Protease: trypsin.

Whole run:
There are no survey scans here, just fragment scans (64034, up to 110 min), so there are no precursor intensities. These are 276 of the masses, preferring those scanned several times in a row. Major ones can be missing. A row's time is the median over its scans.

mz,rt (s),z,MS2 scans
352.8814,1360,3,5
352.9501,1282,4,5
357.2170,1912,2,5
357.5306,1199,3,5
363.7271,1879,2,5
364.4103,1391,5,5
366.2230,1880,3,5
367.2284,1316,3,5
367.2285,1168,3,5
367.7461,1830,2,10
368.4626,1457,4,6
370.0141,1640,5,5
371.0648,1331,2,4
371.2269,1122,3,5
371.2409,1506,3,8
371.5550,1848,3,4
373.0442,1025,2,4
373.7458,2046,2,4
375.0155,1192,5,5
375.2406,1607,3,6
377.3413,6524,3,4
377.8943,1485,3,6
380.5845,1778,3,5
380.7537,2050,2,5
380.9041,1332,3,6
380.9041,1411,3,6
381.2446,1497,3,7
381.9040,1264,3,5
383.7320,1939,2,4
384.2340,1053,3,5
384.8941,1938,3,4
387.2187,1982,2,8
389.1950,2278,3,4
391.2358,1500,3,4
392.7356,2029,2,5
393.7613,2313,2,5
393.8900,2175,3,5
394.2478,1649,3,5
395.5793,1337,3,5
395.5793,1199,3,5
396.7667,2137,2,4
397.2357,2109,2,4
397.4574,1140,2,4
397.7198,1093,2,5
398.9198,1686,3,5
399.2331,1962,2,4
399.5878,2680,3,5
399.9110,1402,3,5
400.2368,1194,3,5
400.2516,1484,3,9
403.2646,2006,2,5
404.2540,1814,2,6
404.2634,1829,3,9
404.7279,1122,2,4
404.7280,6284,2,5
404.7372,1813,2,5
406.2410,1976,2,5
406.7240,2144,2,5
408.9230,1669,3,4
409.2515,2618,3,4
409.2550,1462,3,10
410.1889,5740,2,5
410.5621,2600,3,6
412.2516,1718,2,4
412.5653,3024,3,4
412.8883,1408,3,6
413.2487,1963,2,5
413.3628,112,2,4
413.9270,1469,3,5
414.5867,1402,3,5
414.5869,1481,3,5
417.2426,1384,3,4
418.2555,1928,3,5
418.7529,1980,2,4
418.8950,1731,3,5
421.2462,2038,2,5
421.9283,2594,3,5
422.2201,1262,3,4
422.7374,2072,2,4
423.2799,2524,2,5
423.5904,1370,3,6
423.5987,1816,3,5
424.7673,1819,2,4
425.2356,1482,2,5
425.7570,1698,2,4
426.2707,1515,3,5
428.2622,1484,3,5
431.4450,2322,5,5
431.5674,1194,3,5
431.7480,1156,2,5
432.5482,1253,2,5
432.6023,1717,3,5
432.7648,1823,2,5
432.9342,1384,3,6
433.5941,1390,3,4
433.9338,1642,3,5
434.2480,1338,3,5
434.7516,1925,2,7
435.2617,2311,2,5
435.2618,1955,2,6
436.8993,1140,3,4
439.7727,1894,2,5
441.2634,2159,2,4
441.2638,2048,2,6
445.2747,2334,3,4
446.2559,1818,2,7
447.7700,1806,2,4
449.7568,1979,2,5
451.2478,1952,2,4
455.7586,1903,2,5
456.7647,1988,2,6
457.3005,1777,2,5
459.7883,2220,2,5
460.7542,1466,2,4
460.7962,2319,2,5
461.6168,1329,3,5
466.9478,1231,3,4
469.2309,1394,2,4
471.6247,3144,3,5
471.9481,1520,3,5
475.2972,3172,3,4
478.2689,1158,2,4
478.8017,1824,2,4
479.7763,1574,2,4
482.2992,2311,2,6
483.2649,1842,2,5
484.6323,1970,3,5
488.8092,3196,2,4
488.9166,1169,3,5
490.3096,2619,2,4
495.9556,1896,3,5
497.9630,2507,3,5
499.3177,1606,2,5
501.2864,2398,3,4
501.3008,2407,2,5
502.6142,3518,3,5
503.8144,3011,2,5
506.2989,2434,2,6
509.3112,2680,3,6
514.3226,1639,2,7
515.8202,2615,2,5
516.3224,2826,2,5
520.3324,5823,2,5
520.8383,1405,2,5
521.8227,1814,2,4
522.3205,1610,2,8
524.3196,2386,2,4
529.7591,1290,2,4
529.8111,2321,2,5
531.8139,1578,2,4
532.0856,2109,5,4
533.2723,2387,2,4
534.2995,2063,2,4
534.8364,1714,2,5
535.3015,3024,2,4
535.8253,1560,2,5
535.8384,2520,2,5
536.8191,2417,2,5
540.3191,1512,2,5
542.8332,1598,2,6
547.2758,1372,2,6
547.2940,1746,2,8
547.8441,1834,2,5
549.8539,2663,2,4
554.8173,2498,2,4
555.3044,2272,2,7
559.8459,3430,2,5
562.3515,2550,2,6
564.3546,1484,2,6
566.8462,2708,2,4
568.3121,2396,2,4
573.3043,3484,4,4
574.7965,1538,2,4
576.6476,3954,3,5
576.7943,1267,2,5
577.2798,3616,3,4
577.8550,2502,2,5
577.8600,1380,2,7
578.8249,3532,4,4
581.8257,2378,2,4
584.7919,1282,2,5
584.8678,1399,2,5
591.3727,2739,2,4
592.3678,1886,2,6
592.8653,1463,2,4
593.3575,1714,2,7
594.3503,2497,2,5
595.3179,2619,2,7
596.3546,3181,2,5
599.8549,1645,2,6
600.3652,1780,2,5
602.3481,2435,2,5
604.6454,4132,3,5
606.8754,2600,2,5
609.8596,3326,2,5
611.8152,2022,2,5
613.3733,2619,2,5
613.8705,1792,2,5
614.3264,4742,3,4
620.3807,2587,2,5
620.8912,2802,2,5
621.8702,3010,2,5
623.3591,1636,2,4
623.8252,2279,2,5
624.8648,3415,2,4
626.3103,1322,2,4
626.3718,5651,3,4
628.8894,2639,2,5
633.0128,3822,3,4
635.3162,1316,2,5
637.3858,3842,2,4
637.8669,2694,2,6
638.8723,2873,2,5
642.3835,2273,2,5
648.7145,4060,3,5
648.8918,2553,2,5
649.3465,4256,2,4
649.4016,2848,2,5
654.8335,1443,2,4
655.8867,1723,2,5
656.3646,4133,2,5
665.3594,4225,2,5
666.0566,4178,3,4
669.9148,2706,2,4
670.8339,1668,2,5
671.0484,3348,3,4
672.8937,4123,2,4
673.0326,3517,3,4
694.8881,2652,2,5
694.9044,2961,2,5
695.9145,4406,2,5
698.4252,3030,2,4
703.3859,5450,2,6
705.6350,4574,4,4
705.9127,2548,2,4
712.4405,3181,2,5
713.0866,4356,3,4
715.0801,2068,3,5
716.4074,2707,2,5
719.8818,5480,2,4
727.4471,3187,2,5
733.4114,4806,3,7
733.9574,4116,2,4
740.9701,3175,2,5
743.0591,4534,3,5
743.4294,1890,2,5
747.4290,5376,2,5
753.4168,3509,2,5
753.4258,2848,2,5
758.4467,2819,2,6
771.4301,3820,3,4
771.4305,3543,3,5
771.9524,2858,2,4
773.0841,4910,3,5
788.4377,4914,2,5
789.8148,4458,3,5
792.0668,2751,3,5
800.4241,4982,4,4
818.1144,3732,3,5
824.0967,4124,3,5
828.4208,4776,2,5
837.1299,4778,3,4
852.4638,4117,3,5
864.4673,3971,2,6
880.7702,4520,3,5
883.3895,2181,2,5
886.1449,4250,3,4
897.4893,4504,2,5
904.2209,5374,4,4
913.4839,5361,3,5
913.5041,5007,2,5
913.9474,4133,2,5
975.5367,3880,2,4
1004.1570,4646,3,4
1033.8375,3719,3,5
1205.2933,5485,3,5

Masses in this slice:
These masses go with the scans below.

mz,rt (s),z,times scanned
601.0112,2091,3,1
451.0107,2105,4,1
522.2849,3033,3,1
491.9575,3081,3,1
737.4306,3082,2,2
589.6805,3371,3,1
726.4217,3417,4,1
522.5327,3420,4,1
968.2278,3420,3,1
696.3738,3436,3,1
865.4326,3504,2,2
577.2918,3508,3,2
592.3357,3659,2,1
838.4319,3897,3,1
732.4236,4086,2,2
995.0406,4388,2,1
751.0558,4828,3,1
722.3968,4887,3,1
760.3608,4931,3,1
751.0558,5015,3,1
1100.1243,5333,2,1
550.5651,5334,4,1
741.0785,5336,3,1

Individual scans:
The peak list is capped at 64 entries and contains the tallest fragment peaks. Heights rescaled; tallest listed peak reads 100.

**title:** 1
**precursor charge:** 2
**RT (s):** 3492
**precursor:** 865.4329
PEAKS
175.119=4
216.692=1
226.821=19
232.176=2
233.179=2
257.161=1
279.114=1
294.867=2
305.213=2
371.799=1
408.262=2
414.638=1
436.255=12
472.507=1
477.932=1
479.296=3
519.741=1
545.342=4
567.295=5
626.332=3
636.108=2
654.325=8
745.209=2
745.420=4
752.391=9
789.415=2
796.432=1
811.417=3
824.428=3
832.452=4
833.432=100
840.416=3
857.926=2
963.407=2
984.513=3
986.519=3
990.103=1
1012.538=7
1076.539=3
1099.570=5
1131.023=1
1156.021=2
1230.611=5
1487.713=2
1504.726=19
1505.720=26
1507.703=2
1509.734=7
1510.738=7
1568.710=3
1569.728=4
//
Candidates, best first:
* [TMTpro]-MMSPM[Oxidation]SAEATVVR (0.99)
Annotation: 175.119 is y1 +R; 545.342 is y5; 745.420 is y7 +AE; 832.452 is y8 +S; 1076.539 is y10 +PM[Oxidation]; 436.255 is b1 +[TMTpro]-M; 567.295 is b2 +M; 654.325 is b3 +S; 257.161 is y2-NH3; 1012.538 is y10-CH4SO; 1099.570 is y11-CH4SO; 1230.611 is y12-CH4SO; 408.262 is a1; 626.332 is a3; 833.432 is parent-CH4SO++; 305.213 is tag ion

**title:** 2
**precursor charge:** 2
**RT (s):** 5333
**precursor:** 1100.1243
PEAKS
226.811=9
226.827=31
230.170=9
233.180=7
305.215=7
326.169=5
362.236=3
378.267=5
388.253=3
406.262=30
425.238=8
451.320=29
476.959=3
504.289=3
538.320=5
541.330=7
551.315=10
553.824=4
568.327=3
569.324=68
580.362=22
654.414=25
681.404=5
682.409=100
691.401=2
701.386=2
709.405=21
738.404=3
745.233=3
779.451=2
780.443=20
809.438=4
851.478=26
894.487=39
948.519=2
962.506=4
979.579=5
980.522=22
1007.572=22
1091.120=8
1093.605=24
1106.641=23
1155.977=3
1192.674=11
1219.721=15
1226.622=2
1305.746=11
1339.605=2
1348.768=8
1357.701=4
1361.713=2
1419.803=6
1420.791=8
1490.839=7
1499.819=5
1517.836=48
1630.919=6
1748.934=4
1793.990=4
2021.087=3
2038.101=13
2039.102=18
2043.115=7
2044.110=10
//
Candidates, best first:
* [TMTpro]-TYLPDIVIEAAEEK[TMTpro] (0.99)
Annotation: 451.320 is y1 +K[TMTpro]; 580.362 is y2 +E; 709.405 is y3 +E; 780.443 is y4 +A; 851.478 is y5 +A; 980.522 is y6 +E; 1093.605 is y7 +I; 1192.674 is y8 +V; 1305.746 is y9 +I; 1420.791 is y10 +D; 1517.836 is y11 +P; 1630.919 is y12 +L; 1793.990 is y13 +Y; 406.262 is b1 +[TMTpro]-T; 569.324 is b2 +Y; 682.409 is b3 +L; 894.487 is b5 +PD; 1007.572 is b6 +I; 1106.641 is b7 +V; 1219.721 is b8 +I; 1348.768 is b9 +E; 1419.803 is b10 +A; 1490.839 is b11 +A; 1748.934 is b13 +EE; 962.506 is y6-H2O; 1499.819 is y11-H2O; 551.315 is b2-H2O; 378.267 is a1; 541.330 is a2; 654.414 is a3; 979.579 is a6; 1091.120 is parent-H2O++; 326.169 is LPD internal; 425.238 is PDIV internal; 538.320 is PDIVI internal; 305.215 is tag ion

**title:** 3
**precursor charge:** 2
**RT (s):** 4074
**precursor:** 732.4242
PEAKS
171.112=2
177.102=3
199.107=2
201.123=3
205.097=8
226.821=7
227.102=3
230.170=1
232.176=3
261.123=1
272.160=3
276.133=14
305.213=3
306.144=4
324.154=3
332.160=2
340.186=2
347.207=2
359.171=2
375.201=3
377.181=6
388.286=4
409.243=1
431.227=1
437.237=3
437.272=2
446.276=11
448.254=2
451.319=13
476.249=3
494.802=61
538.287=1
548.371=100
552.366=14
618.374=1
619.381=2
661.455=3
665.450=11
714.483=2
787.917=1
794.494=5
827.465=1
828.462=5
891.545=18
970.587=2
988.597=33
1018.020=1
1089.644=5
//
Candidates, best first:
* GFAVTPPELTK[TMTpro] (0.99)
Annotation: 451.319 is y1 +K[TMTpro]; 552.366 is y2 +T; 665.450 is y3 +L; 794.494 is y4 +E; 891.545 is y5 +P; 446.276 is y5++; 988.597 is y6 +P; 494.802 is y6++; 1089.644 is y7 +T; 205.097 is b2 +GF; 276.133 is b3 +A; 375.201 is b4 +V; 476.249 is b5 +T; 437.272 is y5-H2O++; 970.587 is y6-H2O; 177.102 is a2; 347.207 is a4; 448.254 is a5; 171.112 is AV internal; 199.107 is TP internal; 201.123 is VT internal; 227.102 is PE internal; 272.160 is AVT internal; 306.144 is PPE-H2O internal; 324.154 is PPE internal; 340.186 is PEL internal; 437.237 is PPEL internal; 538.287 is PPELT internal; 305.213 is tag ion

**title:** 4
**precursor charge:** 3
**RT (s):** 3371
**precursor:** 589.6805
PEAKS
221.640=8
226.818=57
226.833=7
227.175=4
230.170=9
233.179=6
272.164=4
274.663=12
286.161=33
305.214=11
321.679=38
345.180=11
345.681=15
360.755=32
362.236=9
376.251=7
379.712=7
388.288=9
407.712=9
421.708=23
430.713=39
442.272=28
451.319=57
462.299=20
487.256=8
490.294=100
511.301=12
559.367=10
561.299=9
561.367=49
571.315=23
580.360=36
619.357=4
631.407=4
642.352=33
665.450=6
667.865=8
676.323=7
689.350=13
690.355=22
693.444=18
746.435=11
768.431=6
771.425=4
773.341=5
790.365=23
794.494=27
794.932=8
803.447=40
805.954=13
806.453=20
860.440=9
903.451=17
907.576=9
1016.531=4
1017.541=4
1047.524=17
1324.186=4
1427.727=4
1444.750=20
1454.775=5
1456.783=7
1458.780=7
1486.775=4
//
Candidates, best first:
* [TMTpro]-LNVDEGDLRK[TMTpro] (0.90)
Annotation: 451.319 is y1 +K[TMTpro]; 360.755 is y3++ +LR; 511.301 is y6++ +EGD; 631.407 is b3 +[TMTpro]-LNV; 746.435 is b4 +D; 1047.524 is b7 +EGD; 305.214 is tag ion

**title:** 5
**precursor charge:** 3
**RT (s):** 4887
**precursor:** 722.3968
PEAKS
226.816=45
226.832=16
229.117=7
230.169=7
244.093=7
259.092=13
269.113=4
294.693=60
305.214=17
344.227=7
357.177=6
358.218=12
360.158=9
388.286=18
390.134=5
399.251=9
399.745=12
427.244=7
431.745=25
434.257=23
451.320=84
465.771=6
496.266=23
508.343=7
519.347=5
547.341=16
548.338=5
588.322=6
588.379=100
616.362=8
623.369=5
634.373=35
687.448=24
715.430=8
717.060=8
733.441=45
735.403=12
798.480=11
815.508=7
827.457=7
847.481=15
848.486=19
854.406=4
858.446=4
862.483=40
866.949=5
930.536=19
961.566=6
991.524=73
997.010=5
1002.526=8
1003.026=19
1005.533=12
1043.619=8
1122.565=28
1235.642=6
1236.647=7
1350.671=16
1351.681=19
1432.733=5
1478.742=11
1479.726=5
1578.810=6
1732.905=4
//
Candidates, best first:
* [TMTpro]-ELSVEEMLDQVHK[TMTpro] (0.99)
Annotation: 451.320 is y1 +K[TMTpro]; 588.379 is y2 +H; 294.693 is y2++; 687.448 is y3 +V; 344.227 is y3++; 815.508 is y4 +Q; 930.536 is y5 +D; 465.771 is y5++; 1043.619 is y6 +L; 1432.733 is y9 +EEM; 434.257 is b1 +[TMTpro]-E; 547.341 is b2 +L; 634.373 is b3 +S; 733.441 is b4 +V; 862.483 is b5 +E; 991.524 is b6 +E; 1122.565 is b7 +M; 1235.642 is b8 +L; 1350.671 is b9 +D; 1478.742 is b10 +Q; 798.480 is y4-NH3; 399.745 is y4-NH3++; 616.362 is b3-H2O; 715.430 is b4-H2O; 519.347 is a2; 229.117 is VE internal; 244.093 is DQ internal; 259.092 is EE internal; 357.177 is LDQ internal; 360.158 is MLD internal; 390.134 is EEM internal; 305.214 is tag ion; 1236.647 is b8 iso1; 1351.681 is b9 iso1

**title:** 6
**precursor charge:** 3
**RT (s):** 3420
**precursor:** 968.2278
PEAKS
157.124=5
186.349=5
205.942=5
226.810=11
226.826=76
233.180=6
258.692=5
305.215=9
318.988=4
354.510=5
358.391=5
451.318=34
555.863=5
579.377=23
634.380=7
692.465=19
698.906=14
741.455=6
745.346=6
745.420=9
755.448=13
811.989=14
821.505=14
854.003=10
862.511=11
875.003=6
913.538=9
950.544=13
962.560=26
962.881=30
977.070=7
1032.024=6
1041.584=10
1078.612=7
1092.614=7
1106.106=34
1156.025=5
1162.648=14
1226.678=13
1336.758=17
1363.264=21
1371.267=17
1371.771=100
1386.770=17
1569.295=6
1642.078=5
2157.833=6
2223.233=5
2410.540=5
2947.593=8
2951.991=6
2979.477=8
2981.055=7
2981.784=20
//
Candidates, best first:
* [TMTpro]-SGTRK[TMTpro]EELLTTQEELQK[TMTpro] (0.99)
Annotation: 451.318 is y1 +K[TMTpro]; 579.377 is y2 +Q; 692.465 is y3 +L; 821.505 is y4 +E; 950.544 is y5 +E; 1078.612 is y6 +Q; 634.380 is b6++; 698.906 is b7++ +E; 755.448 is b8++ +L; 811.989 is b9++ +L; 862.511 is b10++ +T; 977.070 is b12++ +TQ; 1041.584 is b13++ +E; 1106.106 is b14++ +E; 1162.648 is b15++ +L; 1226.678 is b16++ +Q; 745.420 is y10-NH3++; 854.003 is b10-NH3++; 962.560 is parent-NH3+++; 305.215 is tag ion

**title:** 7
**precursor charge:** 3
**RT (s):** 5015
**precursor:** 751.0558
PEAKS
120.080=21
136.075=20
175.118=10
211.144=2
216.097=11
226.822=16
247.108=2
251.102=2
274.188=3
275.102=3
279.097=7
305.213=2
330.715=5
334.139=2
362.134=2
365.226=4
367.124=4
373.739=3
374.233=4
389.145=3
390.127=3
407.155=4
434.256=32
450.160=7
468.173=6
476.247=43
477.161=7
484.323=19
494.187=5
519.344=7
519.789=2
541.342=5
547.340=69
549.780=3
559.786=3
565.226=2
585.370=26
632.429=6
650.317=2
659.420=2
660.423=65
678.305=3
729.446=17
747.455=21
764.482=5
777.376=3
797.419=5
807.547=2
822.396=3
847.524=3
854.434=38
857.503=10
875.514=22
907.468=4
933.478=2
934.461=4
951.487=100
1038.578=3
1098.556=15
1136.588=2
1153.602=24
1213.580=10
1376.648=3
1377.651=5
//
Candidates, best first:
* [TMTpro]-ELLSQYDFPGD[Dehydrated]DTPIVR (0.45)
* [TMTpro]-ELLSQYDFPGDD[Dehydrated]TPIVR (0.45)
The site of the modification is ambiguous.
Annotation (top candidate): 175.118 is y1 +R; 274.188 is y2 +V; 484.323 is y4 +PI; 585.370 is y5 +T; 797.419 is y7 +D[Dehydrated]D; 854.434 is y8 +G; 951.487 is y9 +P; 476.247 is y9++; 1098.556 is y10 +F; 549.780 is y10++; 1213.580 is y11 +D; 1376.648 is y12 +Y; 434.256 is b1 +[TMTpro]-E; 547.340 is b2 +L; 660.423 is b3 +L; 747.455 is b4 +S; 875.514 is b5 +Q; 1038.578 is b6 +Y; 1153.602 is b7 +D; 933.478 is y9-H2O; 934.461 is y9-NH3; 729.446 is b4-H2O; 857.503 is b5-H2O; 519.344 is a2; 632.429 is a3; 847.524 is a5; 211.144 is PI internal; 216.097 is SQ internal; 251.102 is YD-CO internal; 279.097 is YD internal; 367.124 is PGD[Dehydrated]D internal; 407.155 is QYD internal; 468.173 is PGD[Dehydrated]DT internal; 494.187 is SQYD internal; 565.226 is PGD[Dehydrated]DTP internal; 120.080 is imm. F; 136.075 is imm. Y; 305.213 is tag ion; 1377.651 is y12 iso1

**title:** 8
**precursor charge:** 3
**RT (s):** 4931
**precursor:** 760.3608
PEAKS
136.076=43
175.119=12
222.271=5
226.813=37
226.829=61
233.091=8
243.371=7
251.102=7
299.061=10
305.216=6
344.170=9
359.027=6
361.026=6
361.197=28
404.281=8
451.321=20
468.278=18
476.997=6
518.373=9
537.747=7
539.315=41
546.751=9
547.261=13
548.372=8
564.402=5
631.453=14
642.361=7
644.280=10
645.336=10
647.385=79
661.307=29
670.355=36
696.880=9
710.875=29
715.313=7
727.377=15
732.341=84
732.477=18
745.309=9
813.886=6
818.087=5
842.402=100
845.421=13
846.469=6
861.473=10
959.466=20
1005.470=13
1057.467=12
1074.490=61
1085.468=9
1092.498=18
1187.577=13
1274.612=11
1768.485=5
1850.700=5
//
Candidates, best first:
* [TMTpro]-YAMGDYSLDNLANGEWR (0.99)
Annotation: 175.119 is y1 +R; 361.197 is y2 +W; 547.261 is y4 +GE; 661.307 is y5 +N; 732.341 is y6 +A; 845.421 is y7 +L; 959.466 is y8 +N; 1074.490 is y9 +D; 537.747 is y9++; 1187.577 is y10 +L; 1274.612 is y11 +S; 468.278 is b1 +[TMTpro]-Y; 539.315 is b2 +A; 670.355 is b3 +M; 727.377 is b4 +G; 842.402 is b5 +D; 1005.470 is b6 +Y; 1092.498 is b7 +S; 344.170 is y2-NH3; 644.280 is y5-NH3; 715.313 is y6-NH3; 1057.467 is y9-NH3; 642.361 is a3; 233.091 is YS-H2O internal; 251.102 is YS internal; 136.076 is imm. Y; 305.216 is tag ion

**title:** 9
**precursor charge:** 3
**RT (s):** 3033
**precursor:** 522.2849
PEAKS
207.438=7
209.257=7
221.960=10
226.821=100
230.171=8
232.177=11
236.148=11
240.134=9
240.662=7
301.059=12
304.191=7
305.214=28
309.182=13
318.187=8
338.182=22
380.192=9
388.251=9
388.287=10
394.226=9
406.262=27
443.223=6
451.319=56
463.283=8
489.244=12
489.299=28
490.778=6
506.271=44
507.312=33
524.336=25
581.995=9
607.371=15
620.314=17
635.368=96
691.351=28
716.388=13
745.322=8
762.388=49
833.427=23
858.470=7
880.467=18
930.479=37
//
Candidates, best first:
* [TMTpro]-TTQPAAANPFSR (0.99)
Annotation: 506.271 is y4; 620.314 is y5 +N; 691.351 is y6 +A; 762.388 is y7 +A; 833.427 is y8 +A; 930.479 is y9 +P; 406.262 is b1 +[TMTpro]-T; 507.312 is b2 +T; 635.368 is b3 +Q; 489.244 is y4-NH3; 489.299 is b2-H2O; 607.371 is a3; 240.134 is PAA internal; 305.214 is tag ion

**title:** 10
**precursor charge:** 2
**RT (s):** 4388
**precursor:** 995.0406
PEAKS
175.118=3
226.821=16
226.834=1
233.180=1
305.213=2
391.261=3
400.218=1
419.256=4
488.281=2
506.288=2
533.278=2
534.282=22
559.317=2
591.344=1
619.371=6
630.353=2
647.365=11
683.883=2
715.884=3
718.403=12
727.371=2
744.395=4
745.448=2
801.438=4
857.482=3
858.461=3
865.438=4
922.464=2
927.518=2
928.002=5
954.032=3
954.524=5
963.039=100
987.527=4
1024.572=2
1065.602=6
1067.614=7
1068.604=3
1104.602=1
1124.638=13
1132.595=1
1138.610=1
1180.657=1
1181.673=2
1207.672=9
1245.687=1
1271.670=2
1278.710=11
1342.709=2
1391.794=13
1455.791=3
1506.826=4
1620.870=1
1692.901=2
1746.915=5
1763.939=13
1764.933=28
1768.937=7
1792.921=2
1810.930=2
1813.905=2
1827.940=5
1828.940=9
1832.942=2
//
Candidates, best first:
* [TMTpro]-NDIAM[Oxidation]GPLINAAALER (0.99)
Annotation: 175.118 is y1 +R; 488.281 is y4 +ALE; 559.317 is y5 +A; 630.353 is y6 +A; 744.395 is y7 +N; 857.482 is y8 +I; 1067.614 is y10 +PL; 1124.638 is y11 +G; 1271.670 is y12 +M[Oxidation]; 1342.709 is y13 +A; 1455.791 is y14 +I; 419.256 is b1 +[TMTpro]-N; 534.282 is b2 +D; 647.365 is b3 +I; 718.403 is b4 +A; 865.438 is b5 +M[Oxidation]; 922.464 is b6 +G; 1132.595 is b8 +PL; 1245.687 is b9 +I; 400.218 is y3-NH3; 727.371 is y7-NH3; 1207.672 is y12-CH4SO; 1278.710 is y13-CH4SO; 1391.794 is y14-CH4SO; 1506.826 is y15-CH4SO; 801.438 is b5-CH4SO; 858.461 is b6-CH4SO; 1068.604 is b8-CH4SO; 1181.673 is b9-CH4SO; 391.261 is a1; 506.288 is a2; 619.371 is a3; 1104.602 is a8; 963.039 is parent-CH4SO++; 305.213 is tag ion

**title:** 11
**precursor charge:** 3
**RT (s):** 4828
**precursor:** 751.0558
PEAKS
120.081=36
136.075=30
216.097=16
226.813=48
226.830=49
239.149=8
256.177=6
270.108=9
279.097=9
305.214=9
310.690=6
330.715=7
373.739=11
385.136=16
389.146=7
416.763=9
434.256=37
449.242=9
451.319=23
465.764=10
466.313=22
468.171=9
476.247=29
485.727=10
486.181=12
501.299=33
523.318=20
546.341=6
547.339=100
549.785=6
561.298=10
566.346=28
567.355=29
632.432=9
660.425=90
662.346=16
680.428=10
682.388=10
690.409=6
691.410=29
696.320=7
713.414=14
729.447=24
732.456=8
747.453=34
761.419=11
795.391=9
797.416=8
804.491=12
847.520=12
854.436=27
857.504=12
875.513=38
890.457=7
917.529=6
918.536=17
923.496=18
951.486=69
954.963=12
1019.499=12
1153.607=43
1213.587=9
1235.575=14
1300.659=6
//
Candidates, best first: unassigned

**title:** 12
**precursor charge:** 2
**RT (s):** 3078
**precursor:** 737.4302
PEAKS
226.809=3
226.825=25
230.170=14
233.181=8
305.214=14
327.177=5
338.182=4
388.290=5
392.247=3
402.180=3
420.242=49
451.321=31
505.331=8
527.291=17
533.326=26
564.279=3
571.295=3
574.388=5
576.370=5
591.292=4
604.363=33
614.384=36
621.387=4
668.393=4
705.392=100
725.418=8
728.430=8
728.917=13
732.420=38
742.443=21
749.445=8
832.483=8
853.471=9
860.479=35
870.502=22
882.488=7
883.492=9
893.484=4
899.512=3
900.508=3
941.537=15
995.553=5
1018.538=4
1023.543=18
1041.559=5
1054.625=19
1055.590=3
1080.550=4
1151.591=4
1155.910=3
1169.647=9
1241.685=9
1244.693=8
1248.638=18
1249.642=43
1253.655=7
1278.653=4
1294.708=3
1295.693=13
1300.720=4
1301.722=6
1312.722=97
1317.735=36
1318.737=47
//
Candidates, best first:
* [TMTpro]-DLAQQYK[TMTpro] (0.99)
Annotation: 451.321 is y1 +K[TMTpro]; 614.384 is y2 +Y; 742.443 is y3 +Q; 870.502 is y4 +Q; 941.537 is y5 +A; 1054.625 is y6 +L; 420.242 is b1 +[TMTpro]-D; 533.326 is b2 +L; 604.363 is b3 +A; 732.420 is b4 +Q; 860.479 is b5 +Q; 1023.543 is b6 +Y; 725.418 is y3-NH3; 853.471 is y4-NH3; 392.247 is a1; 505.331 is a2; 576.370 is a3; 832.483 is a5; 995.553 is a6; 728.430 is parent-H2O++; 728.917 is parent-NH3++; 305.214 is tag ion

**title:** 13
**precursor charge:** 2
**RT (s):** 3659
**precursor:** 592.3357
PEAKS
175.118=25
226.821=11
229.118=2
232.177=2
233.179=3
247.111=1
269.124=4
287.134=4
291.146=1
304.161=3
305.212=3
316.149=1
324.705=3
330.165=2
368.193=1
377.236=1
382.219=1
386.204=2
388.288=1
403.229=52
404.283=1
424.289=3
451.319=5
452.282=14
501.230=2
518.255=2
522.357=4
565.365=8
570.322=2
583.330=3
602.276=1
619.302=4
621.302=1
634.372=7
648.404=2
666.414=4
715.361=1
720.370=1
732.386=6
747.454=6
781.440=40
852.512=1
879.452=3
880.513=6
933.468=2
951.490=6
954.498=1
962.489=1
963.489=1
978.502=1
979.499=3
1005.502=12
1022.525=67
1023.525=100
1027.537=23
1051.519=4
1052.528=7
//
Candidates, best first:
* [TMTpro]-FITDVER (0.99)
Annotation: 175.118 is y1 +R; 304.161 is y2 +E; 403.229 is y3 +V; 518.255 is y4 +D; 619.302 is y5 +T; 732.386 is y6 +I; 452.282 is b1 +[TMTpro]-F; 565.365 is b2 +I; 666.414 is b3 +T; 781.440 is b4 +D; 880.513 is b5 +V; 287.134 is y2-NH3; 386.204 is y3-NH3; 501.230 is y4-NH3; 602.276 is y5-NH3; 715.361 is y6-NH3; 648.404 is b3-H2O; 424.289 is a1; 852.512 is a5; 583.330 is parent-H2O++; 316.149 is TDV internal; 330.165 is ITD internal; 305.212 is tag ion

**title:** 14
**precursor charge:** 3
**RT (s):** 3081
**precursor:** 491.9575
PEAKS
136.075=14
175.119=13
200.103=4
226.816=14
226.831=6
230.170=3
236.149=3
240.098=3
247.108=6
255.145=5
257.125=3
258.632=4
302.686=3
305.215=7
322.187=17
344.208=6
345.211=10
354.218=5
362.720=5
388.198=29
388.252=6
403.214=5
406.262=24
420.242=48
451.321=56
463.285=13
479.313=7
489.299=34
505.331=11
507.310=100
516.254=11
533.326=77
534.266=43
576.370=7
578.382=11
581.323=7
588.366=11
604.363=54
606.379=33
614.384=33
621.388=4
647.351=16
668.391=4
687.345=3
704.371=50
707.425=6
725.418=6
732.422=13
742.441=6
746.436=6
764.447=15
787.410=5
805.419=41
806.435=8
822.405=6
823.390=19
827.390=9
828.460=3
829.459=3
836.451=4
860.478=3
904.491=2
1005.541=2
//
Same neutral mass as scan 12, at another charge and at about the same time. Shared peaks include scan 12's b1, b2, b3, b4, b5, y1, y2 and y3.
Candidates, best first:
* [TMTpro]-DLAQQYK[TMTpro] (0.99)
Annotation: 451.321 is y1 +K[TMTpro]; 614.384 is y2 +Y; 742.441 is y3 +Q; 420.242 is b1 +[TMTpro]-D; 533.326 is b2 +L; 604.363 is b3 +A; 732.422 is b4 +Q; 860.478 is b5 +Q; 725.418 is y3-NH3; 1005.541 is b6-H2O; 505.331 is a2; 576.370 is a3; 136.075 is imm. Y; 305.215 is tag ion

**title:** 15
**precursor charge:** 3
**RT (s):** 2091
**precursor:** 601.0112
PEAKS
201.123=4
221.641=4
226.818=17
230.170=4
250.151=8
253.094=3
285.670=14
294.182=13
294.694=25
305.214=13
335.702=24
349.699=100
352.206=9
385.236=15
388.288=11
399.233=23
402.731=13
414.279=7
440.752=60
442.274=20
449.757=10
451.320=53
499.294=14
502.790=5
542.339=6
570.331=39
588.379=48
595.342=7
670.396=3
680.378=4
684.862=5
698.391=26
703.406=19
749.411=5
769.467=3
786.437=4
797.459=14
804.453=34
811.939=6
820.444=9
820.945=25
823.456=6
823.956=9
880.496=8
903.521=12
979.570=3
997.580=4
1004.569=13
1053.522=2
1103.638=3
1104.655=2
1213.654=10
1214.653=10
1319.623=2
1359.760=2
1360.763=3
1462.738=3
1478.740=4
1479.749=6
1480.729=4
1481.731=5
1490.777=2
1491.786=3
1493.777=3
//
Candidates, best first:
* [TMTpro]-HGAQVTVTDHK[TMTpro] (0.99)
Annotation: 451.320 is y1 +K[TMTpro]; 588.379 is y2 +H; 294.694 is y2++; 703.406 is y3 +D; 352.206 is y3++; 804.453 is y4 +T; 402.731 is y4++; 903.521 is y5 +V; 1004.569 is y6 +T; 502.790 is y6++; 1103.638 is y7 +V; 1359.760 is y10 +GAQ; 680.378 is y10++; 442.274 is b1 +[TMTpro]-H; 221.641 is b1++; 499.294 is b2 +G; 250.151 is b2++; 570.331 is b3 +A; 285.670 is b3++; 698.391 is b4 +Q; 349.699 is b4++; 797.459 is b5 +V; 399.233 is b5++; 449.757 is b6++ +T; 997.580 is b7 +V; 1213.654 is b9 +TD; 786.437 is y4-H2O; 880.496 is b6-H2O; 440.752 is b6-H2O++; 979.570 is b7-H2O; 414.279 is a1; 542.339 is a3; 670.396 is a4; 769.467 is a5; 595.342 is parent-NH3+++; 201.123 is VT internal; 253.094 is DH internal; 305.214 is tag ion; 1214.653 is b9 iso1; 1360.763 is y10 iso1

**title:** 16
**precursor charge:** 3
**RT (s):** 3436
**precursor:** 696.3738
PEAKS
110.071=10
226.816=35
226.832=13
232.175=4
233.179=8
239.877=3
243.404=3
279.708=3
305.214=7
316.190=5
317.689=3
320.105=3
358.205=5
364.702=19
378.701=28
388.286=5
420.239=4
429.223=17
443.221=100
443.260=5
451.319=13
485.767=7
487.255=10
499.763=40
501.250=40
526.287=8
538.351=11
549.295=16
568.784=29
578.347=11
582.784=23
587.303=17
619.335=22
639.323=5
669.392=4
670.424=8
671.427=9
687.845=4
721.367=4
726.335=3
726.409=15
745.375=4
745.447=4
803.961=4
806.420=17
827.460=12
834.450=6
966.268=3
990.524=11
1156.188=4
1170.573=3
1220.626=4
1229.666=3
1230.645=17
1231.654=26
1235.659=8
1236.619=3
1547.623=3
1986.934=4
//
Candidates, best first:
* [TMTpro]-DAAGHELVYTGMSK[TMTpro] (0.99)
Annotation: 451.319 is y1 +K[TMTpro]; 538.351 is y2 +S; 669.392 is y3 +M; 726.409 is y4 +G; 827.460 is y5 +T; 990.524 is y6 +Y; 420.239 is b1 +[TMTpro]-D; 619.335 is b4 +AAG; 378.701 is b5++ +H; 443.221 is b6++ +E; 499.763 is b7++ +L; 549.295 is b8++ +V; 487.255 is y6-NH3++; 110.071 is imm. H; 305.214 is tag ion

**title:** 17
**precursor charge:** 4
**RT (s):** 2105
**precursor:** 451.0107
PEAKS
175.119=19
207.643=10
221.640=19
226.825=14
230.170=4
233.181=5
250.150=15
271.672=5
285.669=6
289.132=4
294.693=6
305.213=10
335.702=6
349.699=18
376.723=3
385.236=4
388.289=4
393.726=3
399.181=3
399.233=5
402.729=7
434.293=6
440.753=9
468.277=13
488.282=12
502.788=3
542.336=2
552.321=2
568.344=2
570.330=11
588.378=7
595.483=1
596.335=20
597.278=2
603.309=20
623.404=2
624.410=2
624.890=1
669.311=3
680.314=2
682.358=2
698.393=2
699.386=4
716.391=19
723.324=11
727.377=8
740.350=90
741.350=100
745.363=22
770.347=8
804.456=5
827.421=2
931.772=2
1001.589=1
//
The same neutral mass as scan 15, at another charge and at about the same time. Recurring here: scan 15's b4, b4++, b5++, y2, y2++, y4, y4++ and y6++.
Candidates, best first:
* [TMTpro]-HGAQVTVTDHK[TMTpro] (0.99)
Annotation: 588.378 is y2 +HK[TMTpro]; 294.693 is y2++; 804.456 is y4 +TD; 402.729 is y4++; 502.788 is y6++ +TV; 552.321 is y7++ +V; 221.640 is b1++ +[TMTpro]-H; 250.150 is b2++ +G; 570.330 is b3 +A; 285.669 is b3++; 698.393 is b4 +Q; 349.699 is b4++; 399.233 is b5++ +V; 434.293 is y1-NH3; 393.726 is y4-H2O++; 440.753 is b6-H2O++; 542.336 is a3; 305.213 is tag ion

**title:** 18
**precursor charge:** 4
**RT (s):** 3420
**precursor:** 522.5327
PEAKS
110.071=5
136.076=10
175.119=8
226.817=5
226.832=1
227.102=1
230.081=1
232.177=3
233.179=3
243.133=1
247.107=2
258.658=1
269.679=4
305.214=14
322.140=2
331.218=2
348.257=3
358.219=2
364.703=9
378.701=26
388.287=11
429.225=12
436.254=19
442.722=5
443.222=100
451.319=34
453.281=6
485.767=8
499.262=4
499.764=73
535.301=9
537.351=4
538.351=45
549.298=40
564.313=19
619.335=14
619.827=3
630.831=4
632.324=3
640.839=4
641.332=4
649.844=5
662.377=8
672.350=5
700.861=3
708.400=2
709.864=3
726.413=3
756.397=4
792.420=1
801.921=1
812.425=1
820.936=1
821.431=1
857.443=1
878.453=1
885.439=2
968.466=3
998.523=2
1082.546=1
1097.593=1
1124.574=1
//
Same neutral mass as scan 16, at another charge and at about the same time. The peaks in common include scan 16's b4, b5++, b6++, b7++, b8++, y1, y2 and y4.
Candidates, best first:
* [TMTpro]-DAAGHELVYTGMSK[TMTpro] (0.99)
Annotation: 451.319 is y1 +K[TMTpro]; 538.351 is y2 +S; 269.679 is y2++; 726.413 is y4 +GM; 619.335 is b4; 756.397 is b5 +H; 378.701 is b5++; 885.439 is b6 +E; 443.222 is b6++; 998.523 is b7 +L; 499.764 is b7++; 1097.593 is b8 +V; 549.298 is b8++; 630.831 is b9++ +Y; 709.864 is b11++ +TG; 708.400 is y4-H2O; 672.350 is b10-H2O++; 700.861 is b11-H2O++; 857.443 is a6; 243.133 is EL internal; 322.140 is YTG internal; 110.071 is imm. H; 136.076 is imm. Y; 305.214 is tag ion

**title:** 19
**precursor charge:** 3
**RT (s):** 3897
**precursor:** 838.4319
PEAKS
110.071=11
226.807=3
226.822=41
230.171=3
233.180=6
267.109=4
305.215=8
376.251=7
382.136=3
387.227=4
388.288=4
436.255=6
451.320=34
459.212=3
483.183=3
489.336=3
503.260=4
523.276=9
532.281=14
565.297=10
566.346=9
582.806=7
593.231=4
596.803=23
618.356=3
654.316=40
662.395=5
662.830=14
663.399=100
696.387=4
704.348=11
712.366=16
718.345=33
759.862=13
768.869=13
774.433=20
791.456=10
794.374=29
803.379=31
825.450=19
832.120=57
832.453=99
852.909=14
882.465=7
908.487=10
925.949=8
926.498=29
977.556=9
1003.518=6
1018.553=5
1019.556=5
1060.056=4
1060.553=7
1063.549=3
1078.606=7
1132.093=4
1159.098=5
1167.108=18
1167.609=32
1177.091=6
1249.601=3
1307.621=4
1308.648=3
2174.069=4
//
Candidates, best first:
* [TMTpro]-MEFLTHEDQTSVQPDK[TMTpro] (0.99)
Annotation: 451.320 is y1 +K[TMTpro]; 566.346 is y2 +D; 663.399 is y3 +P; 791.456 is y4 +Q; 977.556 is y6 +SV; 1078.606 is y7 +T; 436.255 is b1 +[TMTpro]-M; 565.297 is b2 +E; 712.366 is b3 +F; 825.450 is b4 +L; 926.498 is b5 +T; 1063.549 is b6 +H; 532.281 is b6++; 596.803 is b7++ +E; 1307.621 is b8 +D; 654.316 is b8++; 718.345 is b9++ +Q; 768.869 is b10++ +T; 925.949 is b13++ +SVQ; 774.433 is y4-NH3; 387.227 is y4-H2O++; 908.487 is b5-H2O; 523.276 is b6-H2O++; 759.862 is b10-H2O++; 803.379 is b11-H2O++; 852.909 is b12-H2O++; 267.109 is HE internal; 382.136 is HED internal; 483.183 is THED internal; 110.071 is imm. H; 305.215 is tag ion

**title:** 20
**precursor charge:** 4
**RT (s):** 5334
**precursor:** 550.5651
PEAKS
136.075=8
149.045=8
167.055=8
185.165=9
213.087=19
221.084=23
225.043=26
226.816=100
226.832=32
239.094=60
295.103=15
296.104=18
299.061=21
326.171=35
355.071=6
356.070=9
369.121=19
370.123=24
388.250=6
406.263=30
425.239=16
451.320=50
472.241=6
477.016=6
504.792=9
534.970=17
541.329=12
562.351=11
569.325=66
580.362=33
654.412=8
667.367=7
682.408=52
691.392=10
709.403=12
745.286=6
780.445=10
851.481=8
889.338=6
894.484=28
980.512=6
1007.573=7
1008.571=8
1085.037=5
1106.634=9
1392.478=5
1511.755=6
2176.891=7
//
The same neutral mass as scan 2, in a different charge state and at about the same time. Recurring here: that scan's b6, b7, y1, y2, y3, y4, y5 and y6.
Candidates, best first:
* [TMTpro]-TYLPDIVIEAAEEK[TMTpro] (0.99)
Annotation: 451.320 is y1 +K[TMTpro]; 580.362 is y2 +E; 709.403 is y3 +E; 780.445 is y4 +A; 851.481 is y5 +A; 980.512 is y6 +E; 406.263 is b1 +[TMTpro]-T; 569.325 is b2 +Y; 682.408 is b3 +L; 894.484 is b5 +PD; 1007.573 is b6 +I; 1106.634 is b7 +V; 562.351 is y2-H2O; 691.392 is y3-H2O; 541.329 is a2; 654.412 is a3; 326.171 is LPD internal; 425.239 is PDIV internal; 667.367 is PDIVIE internal; 136.075 is imm. Y; 1008.571 is b6 iso1

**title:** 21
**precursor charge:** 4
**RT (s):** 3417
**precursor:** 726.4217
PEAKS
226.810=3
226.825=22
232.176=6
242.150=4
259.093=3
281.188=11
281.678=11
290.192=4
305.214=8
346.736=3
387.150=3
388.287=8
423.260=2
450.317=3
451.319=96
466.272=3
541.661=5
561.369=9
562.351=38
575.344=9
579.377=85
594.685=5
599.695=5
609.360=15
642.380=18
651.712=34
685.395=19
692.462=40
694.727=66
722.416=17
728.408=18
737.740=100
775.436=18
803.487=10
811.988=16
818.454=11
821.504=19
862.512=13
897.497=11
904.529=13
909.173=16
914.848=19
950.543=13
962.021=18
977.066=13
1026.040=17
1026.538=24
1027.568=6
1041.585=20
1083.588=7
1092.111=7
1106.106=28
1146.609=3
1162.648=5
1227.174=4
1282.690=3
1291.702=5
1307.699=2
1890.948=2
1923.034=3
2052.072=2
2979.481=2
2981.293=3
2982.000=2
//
Same neutral mass as scan 6, in a different charge state and at about the same time. The peaks in common include scan 6's b13++, b14++, b15++, y1, y2, y3, y4 and y5.
Candidates, best first:
* [TMTpro]-SGTRK[TMTpro]EELLTTQEELQK[TMTpro] (0.99)
Annotation: 451.319 is y1 +K[TMTpro]; 579.377 is y2 +Q; 290.192 is y2++; 692.462 is y3 +L; 346.736 is y3++; 821.504 is y4 +E; 950.543 is y5 +E; 818.454 is y11++; 423.260 is b6+++; 466.272 is b7+++ +E; 811.988 is b9++ +LL; 541.661 is b9+++; 862.512 is b10++ +T; 575.344 is b10+++; 977.066 is b12++ +TQ; 651.712 is b12+++; 1041.585 is b13++ +E; 694.727 is b13+++; 1106.106 is b14++ +E; 737.740 is b14+++; 1162.648 is b15++ +L; 775.436 is b15+++; 561.369 is y2-H2O; 562.351 is y2-NH3; 281.678 is y2-NH3++; 803.487 is y4-H2O; 904.529 is b11-NH3++; 242.150 is LQ internal; 259.093 is EE internal; 387.150 is QEE internal; 305.214 is tag ion

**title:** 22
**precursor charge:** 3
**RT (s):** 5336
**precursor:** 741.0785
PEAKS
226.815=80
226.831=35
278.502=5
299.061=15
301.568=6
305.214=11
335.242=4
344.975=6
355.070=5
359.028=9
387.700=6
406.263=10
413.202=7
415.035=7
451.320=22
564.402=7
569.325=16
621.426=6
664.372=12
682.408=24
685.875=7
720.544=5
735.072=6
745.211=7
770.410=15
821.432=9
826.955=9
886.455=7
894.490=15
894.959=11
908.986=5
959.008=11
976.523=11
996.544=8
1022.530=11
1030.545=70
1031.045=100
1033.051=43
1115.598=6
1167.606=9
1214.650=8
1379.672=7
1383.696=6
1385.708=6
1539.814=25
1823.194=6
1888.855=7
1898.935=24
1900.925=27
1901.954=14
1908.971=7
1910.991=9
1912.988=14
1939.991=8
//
Relative to scan 2, the neutral mass is about 21.98 Da heavier. Recurring here: that scan's b1, b2, b3, b5 and y1. Moved by the same mass: scan 2's y7 to 1115.598, y8 to 1214.650, y11 to 1539.814.
Candidates, best first:
* [TMTpro]-TYLPDIVIEAAEEK[TMTpro] with a sodium ion in place of a proton (+21.982 Da); the site is not settled (0.90)
Annotation: 451.320 is y1 +K[TMTpro]; 1115.598 is y7; 1214.650 is y8 +V; 664.372 is y9++ +I; 1539.814 is y11 +PD; 770.410 is y11++; 826.955 is y12++ +L; 406.263 is b1 +[TMTpro]-T; 569.325 is b2 +Y; 682.408 is b3 +L; 894.490 is b5 +PD; 735.072 is parent-H2O+++; 305.214 is tag ion

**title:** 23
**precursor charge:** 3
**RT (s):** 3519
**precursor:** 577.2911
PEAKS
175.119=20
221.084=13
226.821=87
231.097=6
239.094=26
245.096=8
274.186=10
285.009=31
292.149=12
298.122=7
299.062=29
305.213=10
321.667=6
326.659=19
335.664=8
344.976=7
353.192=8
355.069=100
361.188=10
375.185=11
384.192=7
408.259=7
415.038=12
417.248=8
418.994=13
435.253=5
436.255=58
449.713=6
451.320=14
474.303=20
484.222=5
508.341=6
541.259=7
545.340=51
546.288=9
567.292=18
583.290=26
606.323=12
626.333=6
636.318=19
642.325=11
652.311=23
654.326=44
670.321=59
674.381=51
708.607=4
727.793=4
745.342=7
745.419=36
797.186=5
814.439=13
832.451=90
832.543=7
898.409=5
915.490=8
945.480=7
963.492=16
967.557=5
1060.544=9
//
Same neutral mass as scan 1, at another charge and at about the same time. A modification may sit on another residue here, which would move the fragments between the two sites. Recurring here: that scan's b1, y1, y5, y7 and y8.
Candidates, best first:
* [TMTpro]-MM[Oxidation]SPMSAEATVVR (0.95)
Annotation: 175.119 is y1 +R; 274.186 is y2 +V; 474.303 is y4 +TV; 545.340 is y5 +A; 674.381 is y6 +E; 745.419 is y7 +A; 832.451 is y8 +S; 963.492 is y9 +M; 1060.544 is y10 +P; 436.255 is b1 +[TMTpro]-M; 583.290 is b2 +M[Oxidation]; 670.321 is b3 +S; 898.409 is b5 +PM; 814.439 is y8-H2O; 945.480 is y9-H2O; 606.323 is b3-CH4SO; 652.311 is b3-H2O; 408.259 is a1; 642.325 is a3; 305.213 is tag ion

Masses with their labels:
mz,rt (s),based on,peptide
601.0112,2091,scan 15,[TMTpro]-HGAQVTVTDHK[TMTpro]
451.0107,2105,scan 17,[TMTpro]-HGAQVTVTDHK[TMTpro]
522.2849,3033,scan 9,[TMTpro]-TTQPAAANPFSR
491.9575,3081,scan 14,[TMTpro]-DLAQQYK[TMTpro]
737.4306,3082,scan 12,[TMTpro]-DLAQQYK[TMTpro]
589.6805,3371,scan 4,[TMTpro]-LNVDEGDLRK[TMTpro]
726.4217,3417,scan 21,[TMTpro]-SGTRK[TMTpro]EELLTTQEELQK[TMTpro]
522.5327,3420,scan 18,[TMTpro]-DAAGHELVYTGMSK[TMTpro]
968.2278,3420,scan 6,[TMTpro]-SGTRK[TMTpro]EELLTTQEELQK[TMTpro]
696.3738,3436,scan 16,[TMTpro]-DAAGHELVYTGMSK[TMTpro]
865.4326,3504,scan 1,[TMTpro]-MMSPM[Oxidation]SAEATVVR
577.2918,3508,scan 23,[TMTpro]-MM[Oxidation]SPMSAEATVVR
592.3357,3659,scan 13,[TMTpro]-FITDVER
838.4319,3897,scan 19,[TMTpro]-MEFLTHEDQTSVQPDK[TMTpro]
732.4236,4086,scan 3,GFAVTPPELTK[TMTpro]
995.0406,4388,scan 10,[TMTpro]-NDIAM[Oxidation]GPLINAAALER
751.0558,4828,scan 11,unlabelled
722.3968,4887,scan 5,[TMTpro]-ELSVEEMLDQVHK[TMTpro]
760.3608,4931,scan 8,[TMTpro]-YAMGDYSLDNLANGEWR
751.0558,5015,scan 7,[TMTpro]-ELLSQYDFPGD[Dehydrated]DTPIVR (site uncertain)
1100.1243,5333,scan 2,[TMTpro]-TYLPDIVIEAAEEK[TMTpro]
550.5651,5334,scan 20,[TMTpro]-TYLPDIVIEAAEEK[TMTpro]
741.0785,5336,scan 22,"[TMTpro]-TYLPDIVIEAAEEK[TMTpro] plus a sodium ion in place of a proton (+21.982 Da), site not determined"